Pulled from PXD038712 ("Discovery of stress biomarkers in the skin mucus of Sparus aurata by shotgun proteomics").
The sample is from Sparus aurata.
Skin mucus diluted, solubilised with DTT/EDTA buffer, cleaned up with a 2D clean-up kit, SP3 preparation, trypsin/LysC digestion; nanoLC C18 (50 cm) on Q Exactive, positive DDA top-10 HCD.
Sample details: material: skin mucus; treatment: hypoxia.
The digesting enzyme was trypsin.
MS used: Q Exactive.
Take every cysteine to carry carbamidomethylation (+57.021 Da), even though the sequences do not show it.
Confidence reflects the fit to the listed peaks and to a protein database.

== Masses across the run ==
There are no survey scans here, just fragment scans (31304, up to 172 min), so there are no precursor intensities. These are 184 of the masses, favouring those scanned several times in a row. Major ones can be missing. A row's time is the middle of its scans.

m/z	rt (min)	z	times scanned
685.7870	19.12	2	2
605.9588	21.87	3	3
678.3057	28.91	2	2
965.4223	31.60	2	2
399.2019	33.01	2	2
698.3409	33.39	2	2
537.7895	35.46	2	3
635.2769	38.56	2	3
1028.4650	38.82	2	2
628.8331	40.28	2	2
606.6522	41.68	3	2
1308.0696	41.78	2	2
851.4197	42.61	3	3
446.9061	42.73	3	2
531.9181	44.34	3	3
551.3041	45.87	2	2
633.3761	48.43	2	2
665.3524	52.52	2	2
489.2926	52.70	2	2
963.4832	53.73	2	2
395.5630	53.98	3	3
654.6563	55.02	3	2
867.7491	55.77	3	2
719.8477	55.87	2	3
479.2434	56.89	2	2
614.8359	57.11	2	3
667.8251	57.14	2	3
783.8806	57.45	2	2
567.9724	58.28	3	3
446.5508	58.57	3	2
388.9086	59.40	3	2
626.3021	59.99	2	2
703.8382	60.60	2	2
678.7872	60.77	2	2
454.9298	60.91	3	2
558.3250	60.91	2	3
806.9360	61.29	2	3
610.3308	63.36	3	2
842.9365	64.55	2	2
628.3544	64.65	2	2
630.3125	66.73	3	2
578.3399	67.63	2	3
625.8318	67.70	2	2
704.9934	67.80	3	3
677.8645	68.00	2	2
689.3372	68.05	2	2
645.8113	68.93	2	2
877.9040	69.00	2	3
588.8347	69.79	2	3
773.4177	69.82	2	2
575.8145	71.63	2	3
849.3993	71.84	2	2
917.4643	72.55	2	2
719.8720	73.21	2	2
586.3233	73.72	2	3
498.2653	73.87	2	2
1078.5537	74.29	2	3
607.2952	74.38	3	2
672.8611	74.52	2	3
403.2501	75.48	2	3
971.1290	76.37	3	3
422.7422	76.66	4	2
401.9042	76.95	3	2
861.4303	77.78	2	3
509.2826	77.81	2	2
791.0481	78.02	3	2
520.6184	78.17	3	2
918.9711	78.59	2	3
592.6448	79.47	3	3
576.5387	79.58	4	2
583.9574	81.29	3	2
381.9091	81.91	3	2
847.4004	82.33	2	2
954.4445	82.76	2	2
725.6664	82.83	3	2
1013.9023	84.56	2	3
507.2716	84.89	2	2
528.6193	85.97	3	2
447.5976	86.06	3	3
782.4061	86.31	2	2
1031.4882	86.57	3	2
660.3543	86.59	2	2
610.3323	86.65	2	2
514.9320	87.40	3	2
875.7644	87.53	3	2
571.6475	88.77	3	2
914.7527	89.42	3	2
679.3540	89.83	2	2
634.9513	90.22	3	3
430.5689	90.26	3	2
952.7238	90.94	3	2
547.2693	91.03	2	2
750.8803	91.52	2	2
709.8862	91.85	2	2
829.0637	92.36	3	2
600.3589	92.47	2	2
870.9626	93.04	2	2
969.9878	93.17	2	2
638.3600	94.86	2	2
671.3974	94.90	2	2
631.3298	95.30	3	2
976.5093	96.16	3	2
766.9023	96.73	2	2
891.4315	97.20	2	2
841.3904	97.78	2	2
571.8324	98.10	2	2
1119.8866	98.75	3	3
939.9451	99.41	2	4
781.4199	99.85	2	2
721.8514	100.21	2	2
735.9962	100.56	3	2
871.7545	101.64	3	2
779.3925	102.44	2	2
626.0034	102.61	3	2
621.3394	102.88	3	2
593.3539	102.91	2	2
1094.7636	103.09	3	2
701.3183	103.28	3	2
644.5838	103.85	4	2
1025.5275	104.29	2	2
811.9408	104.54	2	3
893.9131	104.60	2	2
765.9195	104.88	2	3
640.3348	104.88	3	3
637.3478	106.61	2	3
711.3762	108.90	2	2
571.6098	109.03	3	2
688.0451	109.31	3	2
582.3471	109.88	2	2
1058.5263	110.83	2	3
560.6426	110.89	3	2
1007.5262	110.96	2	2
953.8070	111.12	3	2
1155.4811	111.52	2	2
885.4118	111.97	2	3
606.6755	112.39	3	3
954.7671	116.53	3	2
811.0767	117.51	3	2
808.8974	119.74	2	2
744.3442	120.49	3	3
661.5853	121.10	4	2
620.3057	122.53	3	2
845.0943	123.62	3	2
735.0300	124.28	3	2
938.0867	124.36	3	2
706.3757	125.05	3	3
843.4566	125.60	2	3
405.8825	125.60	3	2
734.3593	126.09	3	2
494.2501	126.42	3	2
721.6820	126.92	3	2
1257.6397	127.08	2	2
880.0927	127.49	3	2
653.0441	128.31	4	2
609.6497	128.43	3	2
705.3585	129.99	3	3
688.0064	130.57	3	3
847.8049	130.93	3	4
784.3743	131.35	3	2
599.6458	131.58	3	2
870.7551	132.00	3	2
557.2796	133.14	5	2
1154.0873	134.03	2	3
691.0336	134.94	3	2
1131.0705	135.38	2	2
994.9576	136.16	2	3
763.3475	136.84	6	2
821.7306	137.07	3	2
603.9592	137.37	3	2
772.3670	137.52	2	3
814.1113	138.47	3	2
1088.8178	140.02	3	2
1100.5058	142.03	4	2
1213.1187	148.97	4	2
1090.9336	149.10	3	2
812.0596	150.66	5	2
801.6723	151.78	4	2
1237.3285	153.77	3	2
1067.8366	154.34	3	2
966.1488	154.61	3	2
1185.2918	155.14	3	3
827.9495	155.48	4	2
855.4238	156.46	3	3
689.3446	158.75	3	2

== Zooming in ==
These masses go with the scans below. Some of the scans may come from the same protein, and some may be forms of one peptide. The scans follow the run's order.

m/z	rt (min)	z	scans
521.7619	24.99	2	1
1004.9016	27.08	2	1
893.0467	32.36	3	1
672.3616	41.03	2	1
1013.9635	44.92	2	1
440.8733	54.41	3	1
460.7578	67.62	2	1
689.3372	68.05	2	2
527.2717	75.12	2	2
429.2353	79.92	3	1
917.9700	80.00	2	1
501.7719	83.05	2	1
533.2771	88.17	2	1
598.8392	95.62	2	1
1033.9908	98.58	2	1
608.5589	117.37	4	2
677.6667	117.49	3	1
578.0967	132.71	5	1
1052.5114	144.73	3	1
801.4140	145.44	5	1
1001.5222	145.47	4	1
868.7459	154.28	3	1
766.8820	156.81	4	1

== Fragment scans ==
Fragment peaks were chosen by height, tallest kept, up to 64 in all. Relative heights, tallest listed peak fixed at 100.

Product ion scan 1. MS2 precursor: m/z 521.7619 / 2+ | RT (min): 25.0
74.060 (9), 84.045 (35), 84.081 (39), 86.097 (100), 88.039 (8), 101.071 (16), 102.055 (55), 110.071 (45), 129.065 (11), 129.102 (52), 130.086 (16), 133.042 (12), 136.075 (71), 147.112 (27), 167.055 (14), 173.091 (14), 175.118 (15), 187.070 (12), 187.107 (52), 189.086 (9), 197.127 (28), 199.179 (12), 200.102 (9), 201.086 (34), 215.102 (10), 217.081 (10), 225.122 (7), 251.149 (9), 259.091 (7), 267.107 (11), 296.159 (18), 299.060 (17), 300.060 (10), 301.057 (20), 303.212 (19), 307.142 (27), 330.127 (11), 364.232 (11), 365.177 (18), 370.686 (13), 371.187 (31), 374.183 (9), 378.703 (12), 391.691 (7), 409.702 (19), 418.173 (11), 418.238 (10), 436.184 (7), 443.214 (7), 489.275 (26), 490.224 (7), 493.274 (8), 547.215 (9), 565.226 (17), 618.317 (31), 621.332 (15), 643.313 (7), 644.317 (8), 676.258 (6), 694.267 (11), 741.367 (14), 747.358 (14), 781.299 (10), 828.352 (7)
Ion assignments:
* 84.05 = a1
* 84.08 = Imm-K-17
* 86.10 = Imm-L/I
* 88.04 = Imm-D
* 101.07 = Imm-Q
* 102.06 = Imm-E
* 129.10 = y1-18
* 130.09 = y1-17
* 147.11 = y1
* 197.13 = a2
* 225.12 = b2
* 296.16 = b3
* 303.21 = y2
* 330.13 = internal AEE
* 365.18 = y6-18^2+
* 374.18 = y6^2+
* 409.70 = y7^2+
* 418.24 = y3
* 443.21 = internal IAEE
* 489.28 = y4
* 618.32 = y5
* 747.36 = y6
Potential peptides: {"(-17.03)-QIAEEADRK": "99%"}
Protein: Tropomyosin alpha-3 chain-like (LOC115581997, A0A671UX99)
Likely co-fragmented peptide: IIHEAGYSEEECK (3+, m/z 522.24): y2 307.14, b3 364.23, y3 436.18, b4 493.27, y4 565.23, b6 621.33, y5 694.27, y6 781.30

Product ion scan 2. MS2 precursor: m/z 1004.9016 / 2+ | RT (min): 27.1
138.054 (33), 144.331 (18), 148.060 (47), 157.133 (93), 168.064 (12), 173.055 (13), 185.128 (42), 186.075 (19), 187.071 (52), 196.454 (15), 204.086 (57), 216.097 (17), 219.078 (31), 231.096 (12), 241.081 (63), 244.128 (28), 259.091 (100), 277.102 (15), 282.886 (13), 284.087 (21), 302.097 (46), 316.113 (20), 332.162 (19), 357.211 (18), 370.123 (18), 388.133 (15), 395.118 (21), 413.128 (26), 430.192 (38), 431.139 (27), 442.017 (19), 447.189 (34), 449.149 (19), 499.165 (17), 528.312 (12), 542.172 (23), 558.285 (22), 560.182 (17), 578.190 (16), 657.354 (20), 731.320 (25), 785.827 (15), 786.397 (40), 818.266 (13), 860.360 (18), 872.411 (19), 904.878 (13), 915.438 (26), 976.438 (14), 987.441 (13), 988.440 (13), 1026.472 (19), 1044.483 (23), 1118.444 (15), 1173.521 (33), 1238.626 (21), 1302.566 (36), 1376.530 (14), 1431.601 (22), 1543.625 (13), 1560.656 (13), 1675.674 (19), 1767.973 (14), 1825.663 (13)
Ion assignments:
* 148.06 = y1
* 157.13 = a2
* 173.06 = internal DG
* 185.13 = b2
* 187.07 = internal GE
* 216.10 = internal SQ
* 259.09 = y2-18
* 277.10 = y2
* 284.09 = internal EDG-18
* 302.10 = internal EDG
* 316.11 = y3-18
* 370.12 = internal EEE-18
* 388.13 = internal EEE
* 431.14 = y4-18
* 449.15 = y4
* 528.31 = b5
* 560.18 = y5-18
* 578.19 = y5
* 657.35 = b6
* 786.40 = b7
* 818.27 = y7-18
* 915.44 = b8
* 1026.47 = b9-18
* 1044.48 = b9
* 1173.52 = b10
* 1302.57 = b11
* 1431.60 = b12
* 1543.63 = b13-17
* 1560.66 = b13
* 1675.67 = b14
Potential peptides: {"AISQKEEEEEEEEDGEE": "99%"}
Protein: Interferon-induced protein 35 (IFI35, A0A671X926)

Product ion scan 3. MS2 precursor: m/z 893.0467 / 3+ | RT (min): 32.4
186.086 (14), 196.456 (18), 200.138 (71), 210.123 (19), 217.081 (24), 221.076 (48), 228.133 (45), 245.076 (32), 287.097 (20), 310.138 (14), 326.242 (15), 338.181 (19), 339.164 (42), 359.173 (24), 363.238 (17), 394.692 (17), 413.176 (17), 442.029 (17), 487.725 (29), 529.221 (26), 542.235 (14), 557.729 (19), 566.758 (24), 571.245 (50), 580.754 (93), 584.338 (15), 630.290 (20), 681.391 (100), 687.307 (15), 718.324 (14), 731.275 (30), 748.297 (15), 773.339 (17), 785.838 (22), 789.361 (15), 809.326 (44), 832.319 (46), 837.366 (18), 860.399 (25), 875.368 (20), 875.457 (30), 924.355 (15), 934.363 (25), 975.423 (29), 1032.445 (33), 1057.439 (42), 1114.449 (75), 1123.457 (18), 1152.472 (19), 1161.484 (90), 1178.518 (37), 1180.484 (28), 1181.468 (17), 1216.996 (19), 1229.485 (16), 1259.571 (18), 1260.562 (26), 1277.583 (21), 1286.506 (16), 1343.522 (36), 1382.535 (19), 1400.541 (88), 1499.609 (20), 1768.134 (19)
Ion assignments:
* 186.09 = internal QG
* 200.14 = a2
* 210.12 = b2-18
* 221.08 = y2
* 228.13 = b2
* 287.10 = internal GGGD
* 338.18 = b3-18
* 339.16 = b3-17
* 359.17 = b7-18^2+
* 394.69 = b8-18^2+
* 487.73 = b10-18^2+
* 529.22 = y10^2+
* 557.73 = y11^2+
* 571.25 = y6
* 580.75 = b12-18^2+
* 630.29 = b13-18^2+
* 687.31 = b15-18^2+
* 718.32 = b7-17
* 731.28 = y7
* 773.34 = b17-18^2+
* 789.36 = b8-17
* 832.32 = y8
* 860.40 = b9-17
* 975.42 = b10-17
* 1032.45 = b11-17
* 1057.44 = y10
* 1114.45 = y11
* 1152.47 = y25-18^2+
* 1161.48 = y25^2+
* 1178.52 = b12
* 1217.00 = y26-17^2+
* 1229.49 = y12
* 1259.57 = b13-18
* 1260.56 = b13-17
* 1277.58 = b13
* 1286.51 = y13
* 1343.52 = y14
* 1382.54 = y15-18
* 1400.54 = y15
* 1499.61 = y16
Potential peptides: {"QVQGQGHAADGEVGGGDGPQTCHGGVSD": "90%"}
Protein: 1-phosphatidylinositol 4,5-bisphosphate phosphodiesterase (PLCB4, A0A671TUV0)

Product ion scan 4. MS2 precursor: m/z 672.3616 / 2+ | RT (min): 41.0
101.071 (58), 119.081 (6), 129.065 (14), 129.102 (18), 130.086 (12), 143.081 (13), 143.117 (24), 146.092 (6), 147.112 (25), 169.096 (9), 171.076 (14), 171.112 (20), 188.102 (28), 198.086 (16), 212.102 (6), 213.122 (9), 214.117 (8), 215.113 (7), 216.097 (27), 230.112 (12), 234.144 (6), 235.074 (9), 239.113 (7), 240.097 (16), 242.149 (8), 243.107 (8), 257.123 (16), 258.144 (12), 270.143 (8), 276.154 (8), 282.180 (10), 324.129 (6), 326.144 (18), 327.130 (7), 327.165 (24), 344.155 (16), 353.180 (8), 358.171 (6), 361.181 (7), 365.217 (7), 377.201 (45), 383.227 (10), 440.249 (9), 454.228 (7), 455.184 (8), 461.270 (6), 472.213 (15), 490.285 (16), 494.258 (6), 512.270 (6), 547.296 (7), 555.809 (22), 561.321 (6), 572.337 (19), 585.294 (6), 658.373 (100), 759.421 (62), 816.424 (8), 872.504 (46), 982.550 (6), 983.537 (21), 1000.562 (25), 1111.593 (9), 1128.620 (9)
Ion assignments:
* 101.07 = Imm-Q
* 129.10 = y1-18
* 130.09 = y1-17
* 147.11 = y1
* 169.10 = internal PA
* 188.10 = a2
* 198.09 = b2-18
* 212.10 = internal TQ-18
* 216.10 = b2
* 230.11 = internal TQ
* 242.15 = internal QL
* 257.12 = internal QQ
* 258.14 = y2-18
* 270.14 = internal TPA
* 276.15 = y2
* 282.18 = internal PAI
* 326.14 = b3-18
* 327.13 = b3-17
* 344.16 = b3
* 358.17 = internal TQQ
* 377.20 = y3
* 383.23 = internal LTPA
* 440.25 = internal QLTP
* 455.18 = b4-17
* 472.21 = b4
* 490.29 = y4
* 512.27 = internal PAITE
* 555.81 = y10-18^2+
* 561.32 = y5
* 585.29 = b5
* 658.37 = y6
* 759.42 = y7
* 872.50 = y8
* 982.55 = y9-18
* 983.54 = y9-17
* 1000.56 = y9
* 1111.59 = y10-17
* 1128.62 = y10
Potential peptides: {"NTQQLTPAITEK": "99%"}
Protein: Alpha-2-macroglobulin bait region domain-containing protein (LOC115568978, A0A671UBV1)

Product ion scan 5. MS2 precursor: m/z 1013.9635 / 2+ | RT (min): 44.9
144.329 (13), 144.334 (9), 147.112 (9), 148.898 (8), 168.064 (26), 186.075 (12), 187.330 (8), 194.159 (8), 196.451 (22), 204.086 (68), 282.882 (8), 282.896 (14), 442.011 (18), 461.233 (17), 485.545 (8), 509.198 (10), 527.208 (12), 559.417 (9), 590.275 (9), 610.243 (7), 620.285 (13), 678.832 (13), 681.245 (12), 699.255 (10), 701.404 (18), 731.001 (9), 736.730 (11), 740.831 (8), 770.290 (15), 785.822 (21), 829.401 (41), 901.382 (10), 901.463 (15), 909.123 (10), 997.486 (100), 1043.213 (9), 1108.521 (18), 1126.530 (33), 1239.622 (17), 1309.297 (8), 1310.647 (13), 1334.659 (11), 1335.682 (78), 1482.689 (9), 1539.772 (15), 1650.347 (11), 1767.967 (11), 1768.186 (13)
Ion assignments:
* 147.11 = y1
* 461.23 = y5
* 527.21 = b6-18
* 590.28 = y6
* 699.26 = b8-18
* 770.29 = b9-18
* 829.40 = y9
* 901.38 = b10
* 997.49 = y11
* 1108.52 = y12-18
* 1126.53 = y12
* 1239.62 = y13
* 1310.65 = y14
* 1482.69 = y16
Potential peptides: {"EGEAGTGDAIEPAPAAEGEAGK": "90%"}
Protein: MARCKS-like 1a (marcksl1a, A0A671WFJ7)

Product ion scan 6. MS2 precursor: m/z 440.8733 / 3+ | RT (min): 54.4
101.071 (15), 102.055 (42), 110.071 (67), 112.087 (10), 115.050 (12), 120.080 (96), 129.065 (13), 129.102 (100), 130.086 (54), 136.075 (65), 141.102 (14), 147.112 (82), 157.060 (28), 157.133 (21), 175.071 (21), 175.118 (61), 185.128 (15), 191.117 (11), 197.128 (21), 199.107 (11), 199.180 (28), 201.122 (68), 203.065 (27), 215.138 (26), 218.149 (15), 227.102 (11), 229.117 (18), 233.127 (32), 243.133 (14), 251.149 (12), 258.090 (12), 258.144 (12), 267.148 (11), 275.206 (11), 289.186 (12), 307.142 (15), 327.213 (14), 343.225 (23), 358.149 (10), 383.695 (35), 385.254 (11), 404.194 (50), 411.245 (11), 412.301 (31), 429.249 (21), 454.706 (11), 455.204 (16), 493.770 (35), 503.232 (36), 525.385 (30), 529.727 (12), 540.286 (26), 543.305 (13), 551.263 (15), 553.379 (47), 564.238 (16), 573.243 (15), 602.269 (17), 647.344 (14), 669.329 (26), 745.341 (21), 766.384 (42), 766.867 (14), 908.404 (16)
Ion assignments:
* 110.07 = Imm-H
* 120.08 = Imm-F
* 129.10 = y1-18
* 130.09 = y1-17
* 136.08 = Imm-Y
* 147.11 = y1
* 175.07 = a2
* 203.07 = b2
* 307.14 = y2
* 358.15 = internal YGH
* 404.19 = y3
* 454.71 = y7^2+
* 455.20 = internal PYGH
* 503.23 = y8^2+
* 551.26 = y4
* 602.27 = internal PYGHF
* 745.34 = y6
* 908.40 = y7
Potential peptides: {"SDIPYGHFPCK": "99%"}
Protein: LLGL scribble cell polarity complex component 2 (LLGL2, A0A671VEN7)

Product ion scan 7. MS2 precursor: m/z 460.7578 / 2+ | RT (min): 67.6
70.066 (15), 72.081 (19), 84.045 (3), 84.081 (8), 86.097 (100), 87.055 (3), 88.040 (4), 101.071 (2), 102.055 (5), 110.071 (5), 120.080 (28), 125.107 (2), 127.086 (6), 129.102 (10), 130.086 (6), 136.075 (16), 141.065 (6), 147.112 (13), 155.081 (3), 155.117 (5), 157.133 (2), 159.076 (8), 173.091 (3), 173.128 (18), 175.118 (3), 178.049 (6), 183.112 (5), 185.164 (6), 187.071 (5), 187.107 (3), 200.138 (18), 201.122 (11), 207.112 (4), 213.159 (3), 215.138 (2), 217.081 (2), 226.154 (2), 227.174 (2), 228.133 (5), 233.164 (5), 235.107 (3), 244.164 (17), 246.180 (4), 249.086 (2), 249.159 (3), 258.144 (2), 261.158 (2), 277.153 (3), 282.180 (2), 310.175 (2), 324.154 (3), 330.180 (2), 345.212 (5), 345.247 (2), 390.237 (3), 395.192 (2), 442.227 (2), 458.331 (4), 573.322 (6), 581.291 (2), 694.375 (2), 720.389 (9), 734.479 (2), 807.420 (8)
Ion assignments:
* 70.07 = Imm-P
* 84.08 = Imm-K-17
* 86.10 = Imm-L/I
* 88.04 = Imm-D
* 120.08 = Imm-F
* 129.10 = y1-18
* 130.09 = y1-17
* 147.11 = y1
* 173.13 = a2
* 183.11 = b2-18
* 201.12 = b2
* 207.11 = internal SF-28
* 217.08 = internal DT
* 226.15 = y2-18
* 233.16 = internal FI-28
* 235.11 = internal SF
* 244.16 = y2
* 261.16 = internal FI
* 330.18 = b3-18
* 345.21 = y3
* 442.23 = y4-18
* 573.32 = y5
* 720.39 = y6
* 807.42 = y7
Potential peptides: {"LSFIDTPK": "99%"}
Protein: Alpha-2-macroglobulin bait region domain-containing protein (LOC115568978, A0A671UBV1)

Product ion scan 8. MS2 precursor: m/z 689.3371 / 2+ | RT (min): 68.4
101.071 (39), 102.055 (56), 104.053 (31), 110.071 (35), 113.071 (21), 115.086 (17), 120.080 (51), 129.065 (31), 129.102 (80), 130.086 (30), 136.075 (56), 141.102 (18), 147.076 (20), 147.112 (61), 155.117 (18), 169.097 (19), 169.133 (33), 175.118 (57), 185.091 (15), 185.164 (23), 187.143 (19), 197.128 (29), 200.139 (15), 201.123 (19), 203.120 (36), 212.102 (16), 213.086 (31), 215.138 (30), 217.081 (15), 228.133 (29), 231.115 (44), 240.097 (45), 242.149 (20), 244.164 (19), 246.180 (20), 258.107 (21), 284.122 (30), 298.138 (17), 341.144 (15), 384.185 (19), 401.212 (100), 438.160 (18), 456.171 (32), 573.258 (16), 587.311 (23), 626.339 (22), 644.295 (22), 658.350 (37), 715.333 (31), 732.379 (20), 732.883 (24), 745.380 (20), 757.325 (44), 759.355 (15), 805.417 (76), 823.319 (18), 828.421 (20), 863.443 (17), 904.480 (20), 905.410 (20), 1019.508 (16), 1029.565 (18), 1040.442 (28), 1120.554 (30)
Ion assignments:
* 101.07 = Imm-Q
* 102.06 = a1
* 120.08 = Imm-F
* 175.12 = y1
* 240.10 = b2-18
* 258.11 = b2
* 341.14 = b3-18
* 384.19 = y3-17
* 401.21 = y3
* 456.17 = b4-18
* 587.31 = y5
* 658.35 = y6
* 805.42 = y7
* 904.48 = y8
* 1019.51 = y9
* 1120.55 = y10
Potential peptides: {"EQTDVFASVPER": "99%"}
Protein: Interferon-induced protein 35 (IFI35, A0A671X926)

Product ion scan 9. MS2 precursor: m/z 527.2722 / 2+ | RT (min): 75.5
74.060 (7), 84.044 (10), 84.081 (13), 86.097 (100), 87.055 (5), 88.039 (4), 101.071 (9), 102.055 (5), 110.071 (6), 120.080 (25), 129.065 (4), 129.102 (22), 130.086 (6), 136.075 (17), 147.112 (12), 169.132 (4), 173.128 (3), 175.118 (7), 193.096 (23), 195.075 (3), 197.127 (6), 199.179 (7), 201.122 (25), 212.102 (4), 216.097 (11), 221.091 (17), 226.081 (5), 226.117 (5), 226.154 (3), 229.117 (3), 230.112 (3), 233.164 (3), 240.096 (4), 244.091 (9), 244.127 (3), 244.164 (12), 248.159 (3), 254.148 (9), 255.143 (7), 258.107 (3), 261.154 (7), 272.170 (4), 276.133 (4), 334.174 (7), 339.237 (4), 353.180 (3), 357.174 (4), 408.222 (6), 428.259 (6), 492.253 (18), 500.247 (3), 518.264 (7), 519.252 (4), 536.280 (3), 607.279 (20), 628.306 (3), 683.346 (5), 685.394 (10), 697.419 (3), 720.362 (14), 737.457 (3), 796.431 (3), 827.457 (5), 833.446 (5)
Ion assignments:
* 84.04 = Imm-E-18
* 84.08 = Imm-K-17
* 86.10 = Imm-L/I
* 87.06 = Imm-N
* 101.07 = a1
* 102.06 = Imm-E
* 120.08 = Imm-F
* 129.10 = y1-18
* 130.09 = y1-17
* 147.11 = y1
* 230.11 = a2
* 240.10 = b2-18
* 244.13 = y2-17
* 258.11 = b2
* 261.15 = y2
* 353.18 = b3-18
* 408.22 = y3
* 500.25 = b4-18
* 519.25 = y4-17
* 536.28 = y4
* 628.31 = b5-18
* 683.35 = y5
* 796.43 = y6
Potential peptides: {"QELFQFNK": "99%"}
Protein: LLGL scribble cell polarity complex component 2 (LLGL2, A0A671VEN7)

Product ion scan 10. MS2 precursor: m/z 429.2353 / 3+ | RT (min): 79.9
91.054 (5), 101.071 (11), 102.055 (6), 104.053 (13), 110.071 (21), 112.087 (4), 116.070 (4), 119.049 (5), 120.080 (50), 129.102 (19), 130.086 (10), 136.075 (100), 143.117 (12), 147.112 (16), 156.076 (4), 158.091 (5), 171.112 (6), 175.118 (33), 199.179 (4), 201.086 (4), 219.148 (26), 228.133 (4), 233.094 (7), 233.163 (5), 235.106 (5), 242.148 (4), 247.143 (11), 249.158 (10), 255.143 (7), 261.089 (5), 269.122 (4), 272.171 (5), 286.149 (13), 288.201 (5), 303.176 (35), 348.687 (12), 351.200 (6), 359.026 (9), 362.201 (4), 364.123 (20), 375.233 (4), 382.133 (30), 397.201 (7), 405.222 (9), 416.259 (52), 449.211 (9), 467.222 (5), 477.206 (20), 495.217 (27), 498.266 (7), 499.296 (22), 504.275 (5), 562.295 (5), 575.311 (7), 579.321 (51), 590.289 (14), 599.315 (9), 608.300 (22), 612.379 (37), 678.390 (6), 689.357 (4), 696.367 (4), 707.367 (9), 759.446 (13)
Ion assignments:
* 101.07 = Imm-Q
* 102.06 = a1
* 110.07 = Imm-H
* 112.09 = Imm-R-17
* 136.08 = Imm-Y
* 158.09 = y1-17
* 175.12 = y1
* 242.15 = internal LQ
* 286.15 = y2-17
* 303.18 = y2
* 364.12 = b3-18
* 382.13 = b3
* 416.26 = y3
* 467.22 = a4
* 477.21 = b4-18
* 495.22 = b4
* 504.28 = internal VYLQ
* 562.30 = y4-17
* 579.32 = y4
* 590.29 = b5-18
* 608.30 = b5
* 678.39 = y5
* 689.36 = b6-18
* 707.37 = b6
Potential peptides: {"EDHILVYLQR": "99%"}
Protein: Alpha-2-macroglobulin bait region domain-containing protein (LOC115568978, A0A671UBV1)

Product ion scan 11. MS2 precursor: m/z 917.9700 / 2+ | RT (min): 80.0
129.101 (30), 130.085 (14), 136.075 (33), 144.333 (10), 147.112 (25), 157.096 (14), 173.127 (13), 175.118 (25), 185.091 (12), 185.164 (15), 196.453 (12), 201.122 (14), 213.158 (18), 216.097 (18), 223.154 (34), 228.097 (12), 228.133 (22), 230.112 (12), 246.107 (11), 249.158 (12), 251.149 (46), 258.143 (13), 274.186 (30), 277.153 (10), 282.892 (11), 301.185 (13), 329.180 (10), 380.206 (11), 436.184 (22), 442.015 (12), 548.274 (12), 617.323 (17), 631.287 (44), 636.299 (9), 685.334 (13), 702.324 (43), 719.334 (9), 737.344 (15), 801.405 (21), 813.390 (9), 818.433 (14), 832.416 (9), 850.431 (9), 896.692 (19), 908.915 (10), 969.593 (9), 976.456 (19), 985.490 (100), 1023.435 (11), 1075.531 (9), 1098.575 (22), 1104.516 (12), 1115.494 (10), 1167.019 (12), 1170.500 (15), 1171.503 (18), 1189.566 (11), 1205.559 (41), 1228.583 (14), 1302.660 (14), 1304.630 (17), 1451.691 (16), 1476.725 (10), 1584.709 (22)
Ion assignments:
* 129.10 = a2
* 136.08 = Imm-Y
* 157.10 = b2
* 175.12 = y1
* 228.10 = internal SSA-18
* 246.11 = internal SSA
* 329.18 = internal VTQ
* 548.27 = y5
* 685.33 = y6
* 813.39 = y7
* 976.46 = y8
* 1104.52 = y9
* 1205.56 = y10
* 1304.63 = y11
* 1451.69 = y12
Potential peptides: {"GVVQFVTQYQHSSAQR": "90%"}
Protein: Protein transport protein SEC23 (SEC23B, A0A671TXD4)

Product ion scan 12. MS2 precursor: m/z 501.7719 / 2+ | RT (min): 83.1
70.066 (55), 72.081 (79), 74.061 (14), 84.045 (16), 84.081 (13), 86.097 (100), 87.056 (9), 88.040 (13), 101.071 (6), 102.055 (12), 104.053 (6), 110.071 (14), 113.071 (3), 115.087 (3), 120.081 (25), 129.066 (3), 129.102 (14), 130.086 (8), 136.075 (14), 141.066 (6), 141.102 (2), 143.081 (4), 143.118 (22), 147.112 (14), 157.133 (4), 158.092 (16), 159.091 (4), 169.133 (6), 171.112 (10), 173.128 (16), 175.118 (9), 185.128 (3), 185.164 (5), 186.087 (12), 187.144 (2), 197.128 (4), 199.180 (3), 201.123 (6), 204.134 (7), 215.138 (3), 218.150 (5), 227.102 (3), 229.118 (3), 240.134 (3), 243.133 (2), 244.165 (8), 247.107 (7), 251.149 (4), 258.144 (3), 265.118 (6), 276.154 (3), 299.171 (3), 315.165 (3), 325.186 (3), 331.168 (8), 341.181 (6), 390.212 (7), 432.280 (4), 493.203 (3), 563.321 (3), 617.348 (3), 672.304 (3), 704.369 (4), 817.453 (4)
Ion assignments:
* 84.08 = Imm-K-17
* 86.10 = Imm-L/I
* 87.06 = a1
* 129.10 = y1-18
* 130.09 = y1-17
* 147.11 = y1
* 158.09 = a2
* 159.09 = Imm-W
* 186.09 = b2
* 204.13 = y2
* 299.17 = b3
* 315.17 = internal LNS
* 390.21 = y3
* 704.37 = y6
* 817.45 = y7
Potential peptides: {"NALNSLWGK": "99%"}
Protein: Eukaryotic translation initiation factor 3 subunit E (eif3ea, A0A671WFM6)

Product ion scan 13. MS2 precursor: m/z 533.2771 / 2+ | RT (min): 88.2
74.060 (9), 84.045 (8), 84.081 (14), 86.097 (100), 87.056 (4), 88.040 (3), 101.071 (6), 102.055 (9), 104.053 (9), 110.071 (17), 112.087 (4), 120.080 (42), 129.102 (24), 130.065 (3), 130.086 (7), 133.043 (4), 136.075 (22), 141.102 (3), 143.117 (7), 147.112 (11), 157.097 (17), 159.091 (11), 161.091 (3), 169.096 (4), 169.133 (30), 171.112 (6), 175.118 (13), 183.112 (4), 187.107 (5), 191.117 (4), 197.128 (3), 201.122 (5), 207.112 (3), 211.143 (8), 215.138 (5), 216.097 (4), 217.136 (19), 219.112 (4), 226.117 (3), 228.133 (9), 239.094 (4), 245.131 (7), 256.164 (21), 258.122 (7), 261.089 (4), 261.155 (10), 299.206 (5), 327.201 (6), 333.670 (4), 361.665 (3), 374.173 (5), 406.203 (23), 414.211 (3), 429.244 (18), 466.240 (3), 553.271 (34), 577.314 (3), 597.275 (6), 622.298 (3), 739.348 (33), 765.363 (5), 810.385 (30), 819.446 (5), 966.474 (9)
Ion assignments:
* 112.09 = Imm-R-17
* 120.08 = Imm-F
* 129.10 = a2
* 157.10 = b2
* 159.09 = Imm-W
* 175.12 = y1
* 228.13 = internal GVA
* 256.16 = b3
* 299.21 = a4
* 327.20 = b4
* 361.67 = y6-17^2+
* 406.20 = y4
* 414.21 = internal GVAW
* 553.27 = y5
* 739.35 = y6
* 810.39 = y7
* 966.47 = y9
Potential peptides: {"VGVAWFGSSR": "99%"}
Protein: LLGL scribble cell polarity complex component 2 (LLGL2, A0A671VEN7)

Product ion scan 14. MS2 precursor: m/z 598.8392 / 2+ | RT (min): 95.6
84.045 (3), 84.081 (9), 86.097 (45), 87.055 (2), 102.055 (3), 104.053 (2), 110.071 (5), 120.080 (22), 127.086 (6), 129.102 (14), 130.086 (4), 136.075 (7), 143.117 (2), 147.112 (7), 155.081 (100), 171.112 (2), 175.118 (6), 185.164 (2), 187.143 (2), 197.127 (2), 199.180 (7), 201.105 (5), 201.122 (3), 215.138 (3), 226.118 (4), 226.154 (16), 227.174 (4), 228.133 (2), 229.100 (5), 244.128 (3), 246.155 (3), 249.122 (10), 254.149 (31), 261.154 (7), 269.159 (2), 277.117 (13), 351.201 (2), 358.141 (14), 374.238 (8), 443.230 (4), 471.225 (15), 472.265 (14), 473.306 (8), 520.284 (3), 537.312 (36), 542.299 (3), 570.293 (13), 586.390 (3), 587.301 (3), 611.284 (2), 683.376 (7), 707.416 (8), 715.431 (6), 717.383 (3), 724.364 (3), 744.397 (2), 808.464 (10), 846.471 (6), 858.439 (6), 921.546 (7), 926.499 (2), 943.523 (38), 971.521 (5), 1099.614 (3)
Ion assignments:
* 84.05 = Imm-E-18
* 84.08 = Imm-K-17
* 86.10 = Imm-L/I
* 87.06 = Imm-N
* 102.06 = Imm-E
* 104.05 = Imm-M
* 127.09 = a2
* 129.10 = y1-18
* 130.09 = y1-17
* 147.11 = y1
* 155.08 = b2
* 197.13 = internal VP
* 201.11 = internal PM-28
* 226.15 = a3
* 228.13 = internal LN
* 229.10 = internal PM
* 244.13 = y2-17
* 254.15 = b3
* 261.15 = y2
* 351.20 = b4
* 358.14 = internal PME
* 374.24 = y3
* 471.23 = internal PMEI
* 472.27 = y8^2+
* 473.31 = y4
* 570.29 = internal PMEIV
* 586.39 = y5
* 611.28 = b6
* 683.38 = internal PMEIVL
* 715.43 = y6
* 724.36 = b7
* 846.47 = y7
* 926.50 = y8-17
* 943.52 = y8
* 1099.61 = y10
Potential peptides: {"PGVPMEIVLNK": "99%"}
Protein: Hypoxia up-regulated protein 1 (HYOU1, A0A671VD86)

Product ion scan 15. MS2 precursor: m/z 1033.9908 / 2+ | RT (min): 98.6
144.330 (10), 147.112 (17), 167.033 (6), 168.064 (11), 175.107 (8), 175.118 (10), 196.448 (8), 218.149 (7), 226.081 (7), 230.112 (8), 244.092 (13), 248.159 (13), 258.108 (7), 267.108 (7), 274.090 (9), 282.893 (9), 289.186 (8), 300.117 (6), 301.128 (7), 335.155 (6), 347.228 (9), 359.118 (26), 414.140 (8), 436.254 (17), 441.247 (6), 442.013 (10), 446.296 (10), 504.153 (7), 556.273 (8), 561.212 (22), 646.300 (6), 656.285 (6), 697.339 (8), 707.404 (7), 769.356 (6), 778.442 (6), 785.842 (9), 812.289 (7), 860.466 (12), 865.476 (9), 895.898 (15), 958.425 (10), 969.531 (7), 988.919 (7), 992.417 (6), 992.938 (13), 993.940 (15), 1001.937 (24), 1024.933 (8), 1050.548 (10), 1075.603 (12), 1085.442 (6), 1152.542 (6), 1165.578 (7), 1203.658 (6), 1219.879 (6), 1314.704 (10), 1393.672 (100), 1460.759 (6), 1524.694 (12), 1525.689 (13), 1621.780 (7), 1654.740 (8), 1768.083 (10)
Ion assignments:
* 147.11 = y1
* 175.11 = a2
* 218.15 = y2
* 289.19 = y3
* 300.12 = b3-18
* 359.12 = internal DQD
* 436.25 = y4
* 561.21 = b5
* 656.29 = b6-18
* 697.34 = y14^2+
* 707.40 = y7
* 778.44 = y8
* 865.48 = y9
* 1050.55 = y11
* 1165.58 = y12
* 1393.67 = y14
* 1621.78 = y16
Potential peptides: {"TTDQDLPMDGQSATAVFAAK": "99%"}
Protein: peptidylprolyl isomerase (FKBP5, A0A671XJN9)
Likely co-fragmented peptide: SGDDETQEQTIADDLVVTK (2+, m/z 1032.48): y2 248.16, y3 347.23, y4 446.30, b5 504.15, y8 860.47

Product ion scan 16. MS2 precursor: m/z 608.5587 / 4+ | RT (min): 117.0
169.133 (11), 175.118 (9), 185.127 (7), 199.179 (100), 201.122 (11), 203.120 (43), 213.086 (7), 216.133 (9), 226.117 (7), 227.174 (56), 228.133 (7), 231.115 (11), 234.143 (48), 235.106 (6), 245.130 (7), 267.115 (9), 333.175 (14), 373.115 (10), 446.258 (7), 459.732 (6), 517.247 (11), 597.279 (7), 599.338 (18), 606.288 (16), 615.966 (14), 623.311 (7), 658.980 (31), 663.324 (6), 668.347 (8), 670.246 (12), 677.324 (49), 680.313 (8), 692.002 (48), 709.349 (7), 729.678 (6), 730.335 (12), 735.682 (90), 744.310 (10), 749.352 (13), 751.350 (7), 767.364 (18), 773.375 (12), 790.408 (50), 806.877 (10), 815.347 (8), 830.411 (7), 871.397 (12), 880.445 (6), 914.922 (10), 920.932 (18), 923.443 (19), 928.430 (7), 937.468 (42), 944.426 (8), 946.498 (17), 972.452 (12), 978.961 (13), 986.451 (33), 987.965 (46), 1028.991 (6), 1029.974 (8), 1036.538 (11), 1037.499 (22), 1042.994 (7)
Ion assignments:
* 199.18 = a2
* 203.12 = internal MV-28
* 216.13 = y2-18
* 227.17 = b2
* 231.12 = internal MV
* 234.14 = y2
* 245.13 = internal LM
* 459.73 = y8^2+
* 517.25 = y9^2+
* 615.97 = y16^3+
* 658.98 = y17^3+
* 692.00 = y18^3+
* 709.35 = y12^2+
* 735.68 = y19^3+
* 773.38 = y20^3+
* 830.41 = y14^2+
* 923.44 = y16^2+
* 978.96 = y17-18^2+
* 987.97 = y17^2+
* 1028.99 = y18-17^2+
* 1037.50 = y18^2+
Potential peptides: {"LLMVEGELERVEDRAEQAESK": "99%"}
Protein: Tropomyosin alpha-3 chain-like (LOC115581997, A0A671UX99)

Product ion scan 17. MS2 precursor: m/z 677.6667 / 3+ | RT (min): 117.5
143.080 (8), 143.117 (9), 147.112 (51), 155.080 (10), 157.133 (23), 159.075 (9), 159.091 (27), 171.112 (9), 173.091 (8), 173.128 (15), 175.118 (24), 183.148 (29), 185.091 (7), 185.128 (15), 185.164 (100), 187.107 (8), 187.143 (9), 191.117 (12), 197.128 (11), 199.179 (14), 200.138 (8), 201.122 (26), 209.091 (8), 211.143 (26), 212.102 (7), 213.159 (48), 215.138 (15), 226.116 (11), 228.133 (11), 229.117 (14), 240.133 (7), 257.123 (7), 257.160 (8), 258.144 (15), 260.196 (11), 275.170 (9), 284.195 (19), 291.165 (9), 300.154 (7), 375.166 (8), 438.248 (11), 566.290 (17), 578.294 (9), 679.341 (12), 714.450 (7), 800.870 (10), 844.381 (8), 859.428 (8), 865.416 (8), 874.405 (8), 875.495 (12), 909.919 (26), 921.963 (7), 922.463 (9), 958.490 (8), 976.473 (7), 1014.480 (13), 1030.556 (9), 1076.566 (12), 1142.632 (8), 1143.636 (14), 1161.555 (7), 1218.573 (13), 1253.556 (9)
Ion assignments:
* 147.11 = y1
* 185.16 = a2
* 213.16 = b2
* 257.16 = y2-18
* 258.14 = y2-17
* 275.17 = y2
* 284.20 = b3
* 566.29 = y4
* 800.87 = y14^2+
* 844.38 = y6
* 874.41 = y15^2+
* 909.92 = y16^2+
* 1014.48 = y8
* 1161.56 = y9
* 1218.57 = y10
Potential peptides: {"LVAFGTSHGFGLYDYQQK": "90%"}
Protein: LLGL scribble cell polarity complex component 2 (LLGL2, A0A671VEN7)

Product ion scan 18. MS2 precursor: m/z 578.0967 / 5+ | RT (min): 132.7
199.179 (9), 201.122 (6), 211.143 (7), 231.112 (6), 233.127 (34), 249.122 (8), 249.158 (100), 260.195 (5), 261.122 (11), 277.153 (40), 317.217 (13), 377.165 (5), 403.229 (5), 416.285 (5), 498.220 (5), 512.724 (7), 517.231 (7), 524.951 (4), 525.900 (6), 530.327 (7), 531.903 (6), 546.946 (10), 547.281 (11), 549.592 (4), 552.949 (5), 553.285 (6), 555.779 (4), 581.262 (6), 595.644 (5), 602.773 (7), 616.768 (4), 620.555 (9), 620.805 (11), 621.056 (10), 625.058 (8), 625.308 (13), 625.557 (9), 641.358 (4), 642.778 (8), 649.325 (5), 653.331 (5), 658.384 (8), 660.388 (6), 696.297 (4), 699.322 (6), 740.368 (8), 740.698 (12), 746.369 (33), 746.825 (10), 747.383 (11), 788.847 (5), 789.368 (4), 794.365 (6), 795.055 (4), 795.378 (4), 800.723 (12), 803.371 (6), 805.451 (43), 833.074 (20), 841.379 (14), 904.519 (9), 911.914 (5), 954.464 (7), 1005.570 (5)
Ion assignments:
* 201.12 = internal TV
* 211.14 = internal LP
* 233.13 = internal PY-28
* 249.16 = a2
* 260.20 = y2
* 261.12 = internal PY
* 277.15 = b2
* 317.22 = y3
* 403.23 = y7^2+
* 416.29 = y4
* 530.33 = y5
* 552.95 = y15^3+
* 553.29 = y15^3+ 13C
* 581.26 = internal PPDRD
* 641.36 = y6-17
* 658.38 = y6
* 746.37 = y20^3+
* 800.72 = y21^3+
* 805.45 = y7
* 833.07 = y22^3+
* 904.52 = y8
* 1005.57 = y9
Potential peptides: {"YILPYPPDRDDRGDAHTVFQNVGLK": "99%"}
Protein: Alpha-2-macroglobulin bait region domain-containing protein (LOC115568978, A0A671UBV1)

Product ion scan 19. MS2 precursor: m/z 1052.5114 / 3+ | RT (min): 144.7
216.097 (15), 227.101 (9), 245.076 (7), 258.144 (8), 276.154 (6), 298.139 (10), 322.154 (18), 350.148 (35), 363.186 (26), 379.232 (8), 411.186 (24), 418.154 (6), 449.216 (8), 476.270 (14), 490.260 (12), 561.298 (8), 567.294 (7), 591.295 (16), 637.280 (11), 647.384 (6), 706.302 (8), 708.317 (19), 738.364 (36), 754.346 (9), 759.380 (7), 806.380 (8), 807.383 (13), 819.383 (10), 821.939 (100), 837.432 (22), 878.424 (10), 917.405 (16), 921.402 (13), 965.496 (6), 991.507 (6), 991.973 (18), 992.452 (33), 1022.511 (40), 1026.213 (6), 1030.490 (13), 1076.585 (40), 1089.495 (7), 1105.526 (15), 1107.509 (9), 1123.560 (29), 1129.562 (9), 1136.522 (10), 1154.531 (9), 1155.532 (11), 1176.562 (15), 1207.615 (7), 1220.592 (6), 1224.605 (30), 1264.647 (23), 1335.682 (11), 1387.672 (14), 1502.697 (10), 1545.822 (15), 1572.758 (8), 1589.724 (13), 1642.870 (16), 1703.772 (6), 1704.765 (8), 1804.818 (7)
Ion assignments:
* 258.14 = y2-18
* 276.15 = y2
* 322.15 = a2
* 350.15 = b2
* 363.19 = y3
* 418.15 = internal TNSD
* 449.22 = b3
* 476.27 = y4
* 591.30 = y5
* 738.36 = y6
* 759.38 = b6-18
* 837.43 = y7
* 965.50 = y8
* 1022.51 = y9
* 1107.51 = b10-18
* 1123.56 = y10
* 1220.59 = b11-18
* 1224.61 = y11
* 1387.67 = y12
* 1502.70 = y13
* 1589.72 = y14
* 1703.77 = y15
* 1704.77 = y15 13C
* 1804.82 = y16
Potential peptides: {"YWVNTLSSSSLLTNSDYTTGQVFDLSEK": "99%"}
Protein: COP9 signalosome complex subunit 5 (COPS5, A0A671YMD8)

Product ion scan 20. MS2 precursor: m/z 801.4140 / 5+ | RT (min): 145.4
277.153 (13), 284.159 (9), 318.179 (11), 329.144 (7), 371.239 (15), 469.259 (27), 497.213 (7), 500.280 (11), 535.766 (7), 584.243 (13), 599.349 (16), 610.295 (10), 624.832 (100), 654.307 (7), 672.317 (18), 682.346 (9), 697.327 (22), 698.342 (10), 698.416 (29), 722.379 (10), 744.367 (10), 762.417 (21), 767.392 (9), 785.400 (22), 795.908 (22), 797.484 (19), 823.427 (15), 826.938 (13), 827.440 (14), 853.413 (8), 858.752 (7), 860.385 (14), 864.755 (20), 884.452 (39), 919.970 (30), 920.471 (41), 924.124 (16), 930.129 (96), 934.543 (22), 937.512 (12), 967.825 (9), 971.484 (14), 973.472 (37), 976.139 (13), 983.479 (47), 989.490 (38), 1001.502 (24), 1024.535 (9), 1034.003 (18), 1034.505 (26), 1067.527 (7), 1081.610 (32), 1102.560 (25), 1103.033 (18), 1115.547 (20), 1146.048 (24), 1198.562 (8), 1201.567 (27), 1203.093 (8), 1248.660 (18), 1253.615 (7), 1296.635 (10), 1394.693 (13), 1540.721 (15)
Ion assignments:
* 284.16 = internal PVS
* 318.18 = internal IFG
* 329.14 = internal AEQ
* 469.26 = y7^2+
* 624.83 = y10^2+
* 654.31 = b6-18
* 672.32 = b6
* 682.35 = y11^2+
* 767.39 = b7-18
* 785.40 = b7
* 795.91 = y13^2+
* 864.76 = y22^3+
* 930.13 = y24^3+
* 937.51 = y7
* 967.83 = y25^3+
* 971.48 = b9-18
* 983.48 = y16^2+
* 989.49 = b9
* 1034.00 = y17^2+
* 1034.51 = y17^2+ 13C
* 1146.05 = y19^2+
* 1248.66 = y10
* 1296.64 = y22^2+
* 1394.69 = y24^2+
Potential peptides: {"TLEAEQIFGLLPVSTLSHTPYDVQDPVDCLHVRPR": "90%"}
Protein: Alpha-2-macroglobulin bait region domain-containing protein (LOC115568978, A0A671UBV1)

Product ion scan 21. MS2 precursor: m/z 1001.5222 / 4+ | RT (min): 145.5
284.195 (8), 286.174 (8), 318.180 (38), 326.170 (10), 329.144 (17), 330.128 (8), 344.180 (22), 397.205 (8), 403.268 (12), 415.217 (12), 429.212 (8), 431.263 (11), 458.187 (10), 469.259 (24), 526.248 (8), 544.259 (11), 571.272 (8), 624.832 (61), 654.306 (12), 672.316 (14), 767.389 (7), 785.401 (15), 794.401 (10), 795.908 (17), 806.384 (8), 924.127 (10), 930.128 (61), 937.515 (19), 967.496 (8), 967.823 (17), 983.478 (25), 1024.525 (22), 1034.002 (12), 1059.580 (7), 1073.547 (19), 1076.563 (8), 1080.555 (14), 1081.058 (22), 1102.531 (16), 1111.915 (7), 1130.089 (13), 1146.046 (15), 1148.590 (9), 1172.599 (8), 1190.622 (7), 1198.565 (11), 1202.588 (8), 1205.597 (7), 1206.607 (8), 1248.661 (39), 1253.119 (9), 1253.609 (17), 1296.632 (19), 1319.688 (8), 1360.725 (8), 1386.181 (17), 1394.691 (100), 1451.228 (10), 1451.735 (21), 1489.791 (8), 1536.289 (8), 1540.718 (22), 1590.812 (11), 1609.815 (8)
Same neutral mass as scan 20, in a different charge state and at about the same time. Shared peaks include that scan's y13^2+, y16^2+, y17^2+, y19^2+, y22^2+, y24^2+, y24^3+ and y25^3+.
Ion assignments:
* 284.20 = internal GLL
* 318.18 = internal IFG
* 326.17 = b3-18
* 329.14 = internal AEQ
* 330.13 = internal EAE
* 344.18 = b3
* 397.21 = b4-18
* 415.22 = b4
* 431.26 = internal IFGL
* 458.19 = internal EAEQ
* 469.26 = y7^2+
* 526.25 = b5-18
* 544.26 = b5
* 624.83 = y10^2+
* 654.31 = b6-18
* 672.32 = b6
* 767.39 = b7-18
* 785.40 = b7
* 795.91 = y13^2+
* 930.13 = y24^3+
* 937.52 = y7
* 967.82 = y25^3+
* 983.48 = y16^2+
* 1024.53 = y27^3+
* 1034.00 = y17^2+
* 1073.55 = y28^3+
* 1102.53 = y18^2+
* 1146.05 = y19^2+
* 1202.59 = y20^2+
* 1248.66 = y10
* 1253.12 = y21^2+
* 1296.63 = y22^2+
* 1386.18 = y24-17^2+
* 1394.69 = y24^2+
* 1451.23 = y25^2+
* 1451.74 = y25^2+ 13C
* 1536.29 = y27^2+
* 1590.81 = y13
* 1609.82 = y28^2+
Potential peptides: {"TLEAEQIFGLLPVSTLSHTPYDVQDPVDCLHVRPR": "90%"}
Protein: Alpha-2-macroglobulin bait region domain-containing protein (LOC115568978, A0A671UBV1)

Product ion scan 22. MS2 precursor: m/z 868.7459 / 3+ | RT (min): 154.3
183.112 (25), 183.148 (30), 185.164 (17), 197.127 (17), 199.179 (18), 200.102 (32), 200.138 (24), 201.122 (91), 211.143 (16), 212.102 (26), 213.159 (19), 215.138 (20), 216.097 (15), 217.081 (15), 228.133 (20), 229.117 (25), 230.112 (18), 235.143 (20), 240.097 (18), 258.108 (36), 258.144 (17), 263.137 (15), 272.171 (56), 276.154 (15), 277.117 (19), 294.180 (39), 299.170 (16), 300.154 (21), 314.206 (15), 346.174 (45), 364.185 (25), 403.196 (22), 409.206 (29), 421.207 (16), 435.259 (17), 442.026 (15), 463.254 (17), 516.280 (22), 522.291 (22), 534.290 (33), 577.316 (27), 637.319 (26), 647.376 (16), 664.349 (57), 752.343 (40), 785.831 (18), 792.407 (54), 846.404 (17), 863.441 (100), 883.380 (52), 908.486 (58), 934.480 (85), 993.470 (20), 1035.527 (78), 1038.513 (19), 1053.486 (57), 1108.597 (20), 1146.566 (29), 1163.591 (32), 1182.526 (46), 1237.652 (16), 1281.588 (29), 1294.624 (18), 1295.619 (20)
Ion assignments:
* 183.11 = b2-18
* 201.12 = b2
* 294.18 = y2
* 299.17 = internal AQV
* 300.15 = internal EGL
* 314.21 = b3
* 409.21 = y3
* 522.29 = y4
* 637.32 = y5
* 752.34 = y6
* 846.40 = b8
* 883.38 = y7
* 993.47 = b9
* 1053.49 = y9
* 1182.53 = y10
* 1281.59 = y11
Potential peptides: {"TVLSANMEFMAQVEGLMDDIDFK": "90%"}
Protein: Hypoxia up-regulated protein 1 (HYOU1, A0A671VD86)

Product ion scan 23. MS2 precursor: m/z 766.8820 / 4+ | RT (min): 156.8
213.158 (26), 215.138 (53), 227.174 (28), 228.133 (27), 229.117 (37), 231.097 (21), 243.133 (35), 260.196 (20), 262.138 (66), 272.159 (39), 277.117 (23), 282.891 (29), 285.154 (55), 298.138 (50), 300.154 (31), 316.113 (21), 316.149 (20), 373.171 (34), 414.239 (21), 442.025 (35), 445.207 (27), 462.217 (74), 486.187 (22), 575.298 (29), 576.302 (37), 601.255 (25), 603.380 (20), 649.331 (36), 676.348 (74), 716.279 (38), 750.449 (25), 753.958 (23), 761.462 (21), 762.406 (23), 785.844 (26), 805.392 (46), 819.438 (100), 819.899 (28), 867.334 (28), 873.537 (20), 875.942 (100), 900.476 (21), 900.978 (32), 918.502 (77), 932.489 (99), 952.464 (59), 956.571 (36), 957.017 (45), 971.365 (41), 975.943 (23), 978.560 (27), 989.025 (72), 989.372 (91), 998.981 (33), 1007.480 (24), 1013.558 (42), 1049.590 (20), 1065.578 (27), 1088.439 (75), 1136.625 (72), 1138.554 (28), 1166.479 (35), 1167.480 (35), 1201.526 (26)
Ion assignments:
* 213.16 = internal VL
* 215.14 = internal TI
* 227.17 = internal LL
* 229.12 = internal LD
* 231.10 = internal ET
* 262.14 = y2
* 277.12 = internal FE
* 298.14 = internal VES-18
* 316.11 = internal AED
* 316.15 = internal VES
* 373.17 = y3-18
* 462.22 = y4
* 486.19 = b9-18^2+
* 575.30 = y5
* 601.26 = b5
* 676.35 = y6
* 716.28 = b6
* 805.39 = y7
* 875.94 = y15^2+
* 932.49 = y16^2+
* 952.46 = y8
* 971.37 = b9-18
* 989.03 = y17^2+
* 989.37 = b9
* 998.98 = b18-17^2+
* 1007.48 = b18^2+
* 1088.44 = b10
* 1138.55 = y10
* 1201.53 = b11
Potential peptides: {"AHFNMDESGVLLLDRVESVFETIAEDK": "99%"}
Protein: Hypoxia up-regulated protein 1 (HYOU1, A0A671VD86)

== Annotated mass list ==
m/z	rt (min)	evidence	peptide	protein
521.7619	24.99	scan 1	(-17.03)-QIAEEADRK	Tropomyosin alpha-3 chain-like (A0A671UX99)
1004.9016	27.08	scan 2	AISQKEEEEEEEEDGEE	IFI35
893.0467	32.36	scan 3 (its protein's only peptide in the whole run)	QVQGQGHAADGEVGGGDGPQTCHGGVSD	PLCB4 (rests on one peptide)
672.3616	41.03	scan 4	NTQQLTPAITEK	Alpha-2-macroglobulin bait region domain-containing protein (A0A671UBV1)
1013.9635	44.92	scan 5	EGEAGTGDAIEPAPAAEGEAGK	marcksl1a
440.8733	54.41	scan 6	SDIPYGHFPCK	LLGL2
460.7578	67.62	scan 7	LSFIDTPK	Alpha-2-macroglobulin bait region domain-containing protein (A0A671UBV1)
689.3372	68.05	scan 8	EQTDVFASVPER	IFI35
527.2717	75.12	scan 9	QELFQFNK	LLGL2
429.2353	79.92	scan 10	EDHILVYLQR	Alpha-2-macroglobulin bait region domain-containing protein (A0A671UBV1)
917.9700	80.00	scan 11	GVVQFVTQYQHSSAQR	SEC23B
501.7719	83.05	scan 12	NALNSLWGK	eif3ea
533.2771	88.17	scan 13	VGVAWFGSSR	LLGL2
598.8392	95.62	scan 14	PGVPMEIVLNK	HYOU1
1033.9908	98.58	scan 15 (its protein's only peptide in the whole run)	TTDQDLPMDGQSATAVFAAK	FKBP5 (rests on one peptide)
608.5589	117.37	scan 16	LLMVEGELERVEDRAEQAESK	Tropomyosin alpha-3 chain-like (A0A671UX99)
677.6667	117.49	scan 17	LVAFGTSHGFGLYDYQQK	LLGL2
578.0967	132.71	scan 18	YILPYPPDRDDRGDAHTVFQNVGLK	Alpha-2-macroglobulin bait region domain-containing protein (A0A671UBV1)
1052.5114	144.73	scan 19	YWVNTLSSSSLLTNSDYTTGQVFDLSEK	COPS5
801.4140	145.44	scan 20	TLEAEQIFGLLPVSTLSHTPYDVQDPVDCLHVRPR	Alpha-2-macroglobulin bait region domain-containing protein (A0A671UBV1)
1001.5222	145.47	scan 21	TLEAEQIFGLLPVSTLSHTPYDVQDPVDCLHVRPR	Alpha-2-macroglobulin bait region domain-containing protein (A0A671UBV1)
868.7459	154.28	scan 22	TVLSANMEFMAQVEGLMDDIDFK	HYOU1
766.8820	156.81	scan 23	AHFNMDESGVLLLDRVESVFETIAEDK	HYOU1

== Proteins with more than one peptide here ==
- Scans 1 and 16: 2 peptides of Tropomyosin alpha-3 chain-like (LOC115581997, A0A671UX99). These scans cover residues 118-126 and 134-154 of its 249 residues.
- Scans 2 and 8: 2 peptides of Interferon-induced protein 35 (IFI35, A0A671X926). These scans cover residues 118-129 and 363-379 of its 383 residues.
- Scans 4, 7, 10, 18, 20 and 21: 5 peptides of Alpha-2-macroglobulin bait region domain-containing protein (LOC115568978, A0A671UBV1). These scans cover residues 348-355, 613-647, 649-673, 988-999 and 1381-1390 of its 1443 residues.
- Scans 6, 9, 13 and 17: 4 peptides of LLGL scribble cell polarity complex component 2 (LLGL2, A0A671VEN7). These scans cover residues 18-25, 271-281, 600-617 and 842-851 of its 1007 residues.
- Scans 14, 22 and 23: 3 peptides of Hypoxia up-regulated protein 1 (HYOU1, A0A671VD86). These scans cover residues 45-55, 309-331 and 531-557 of its 989 residues.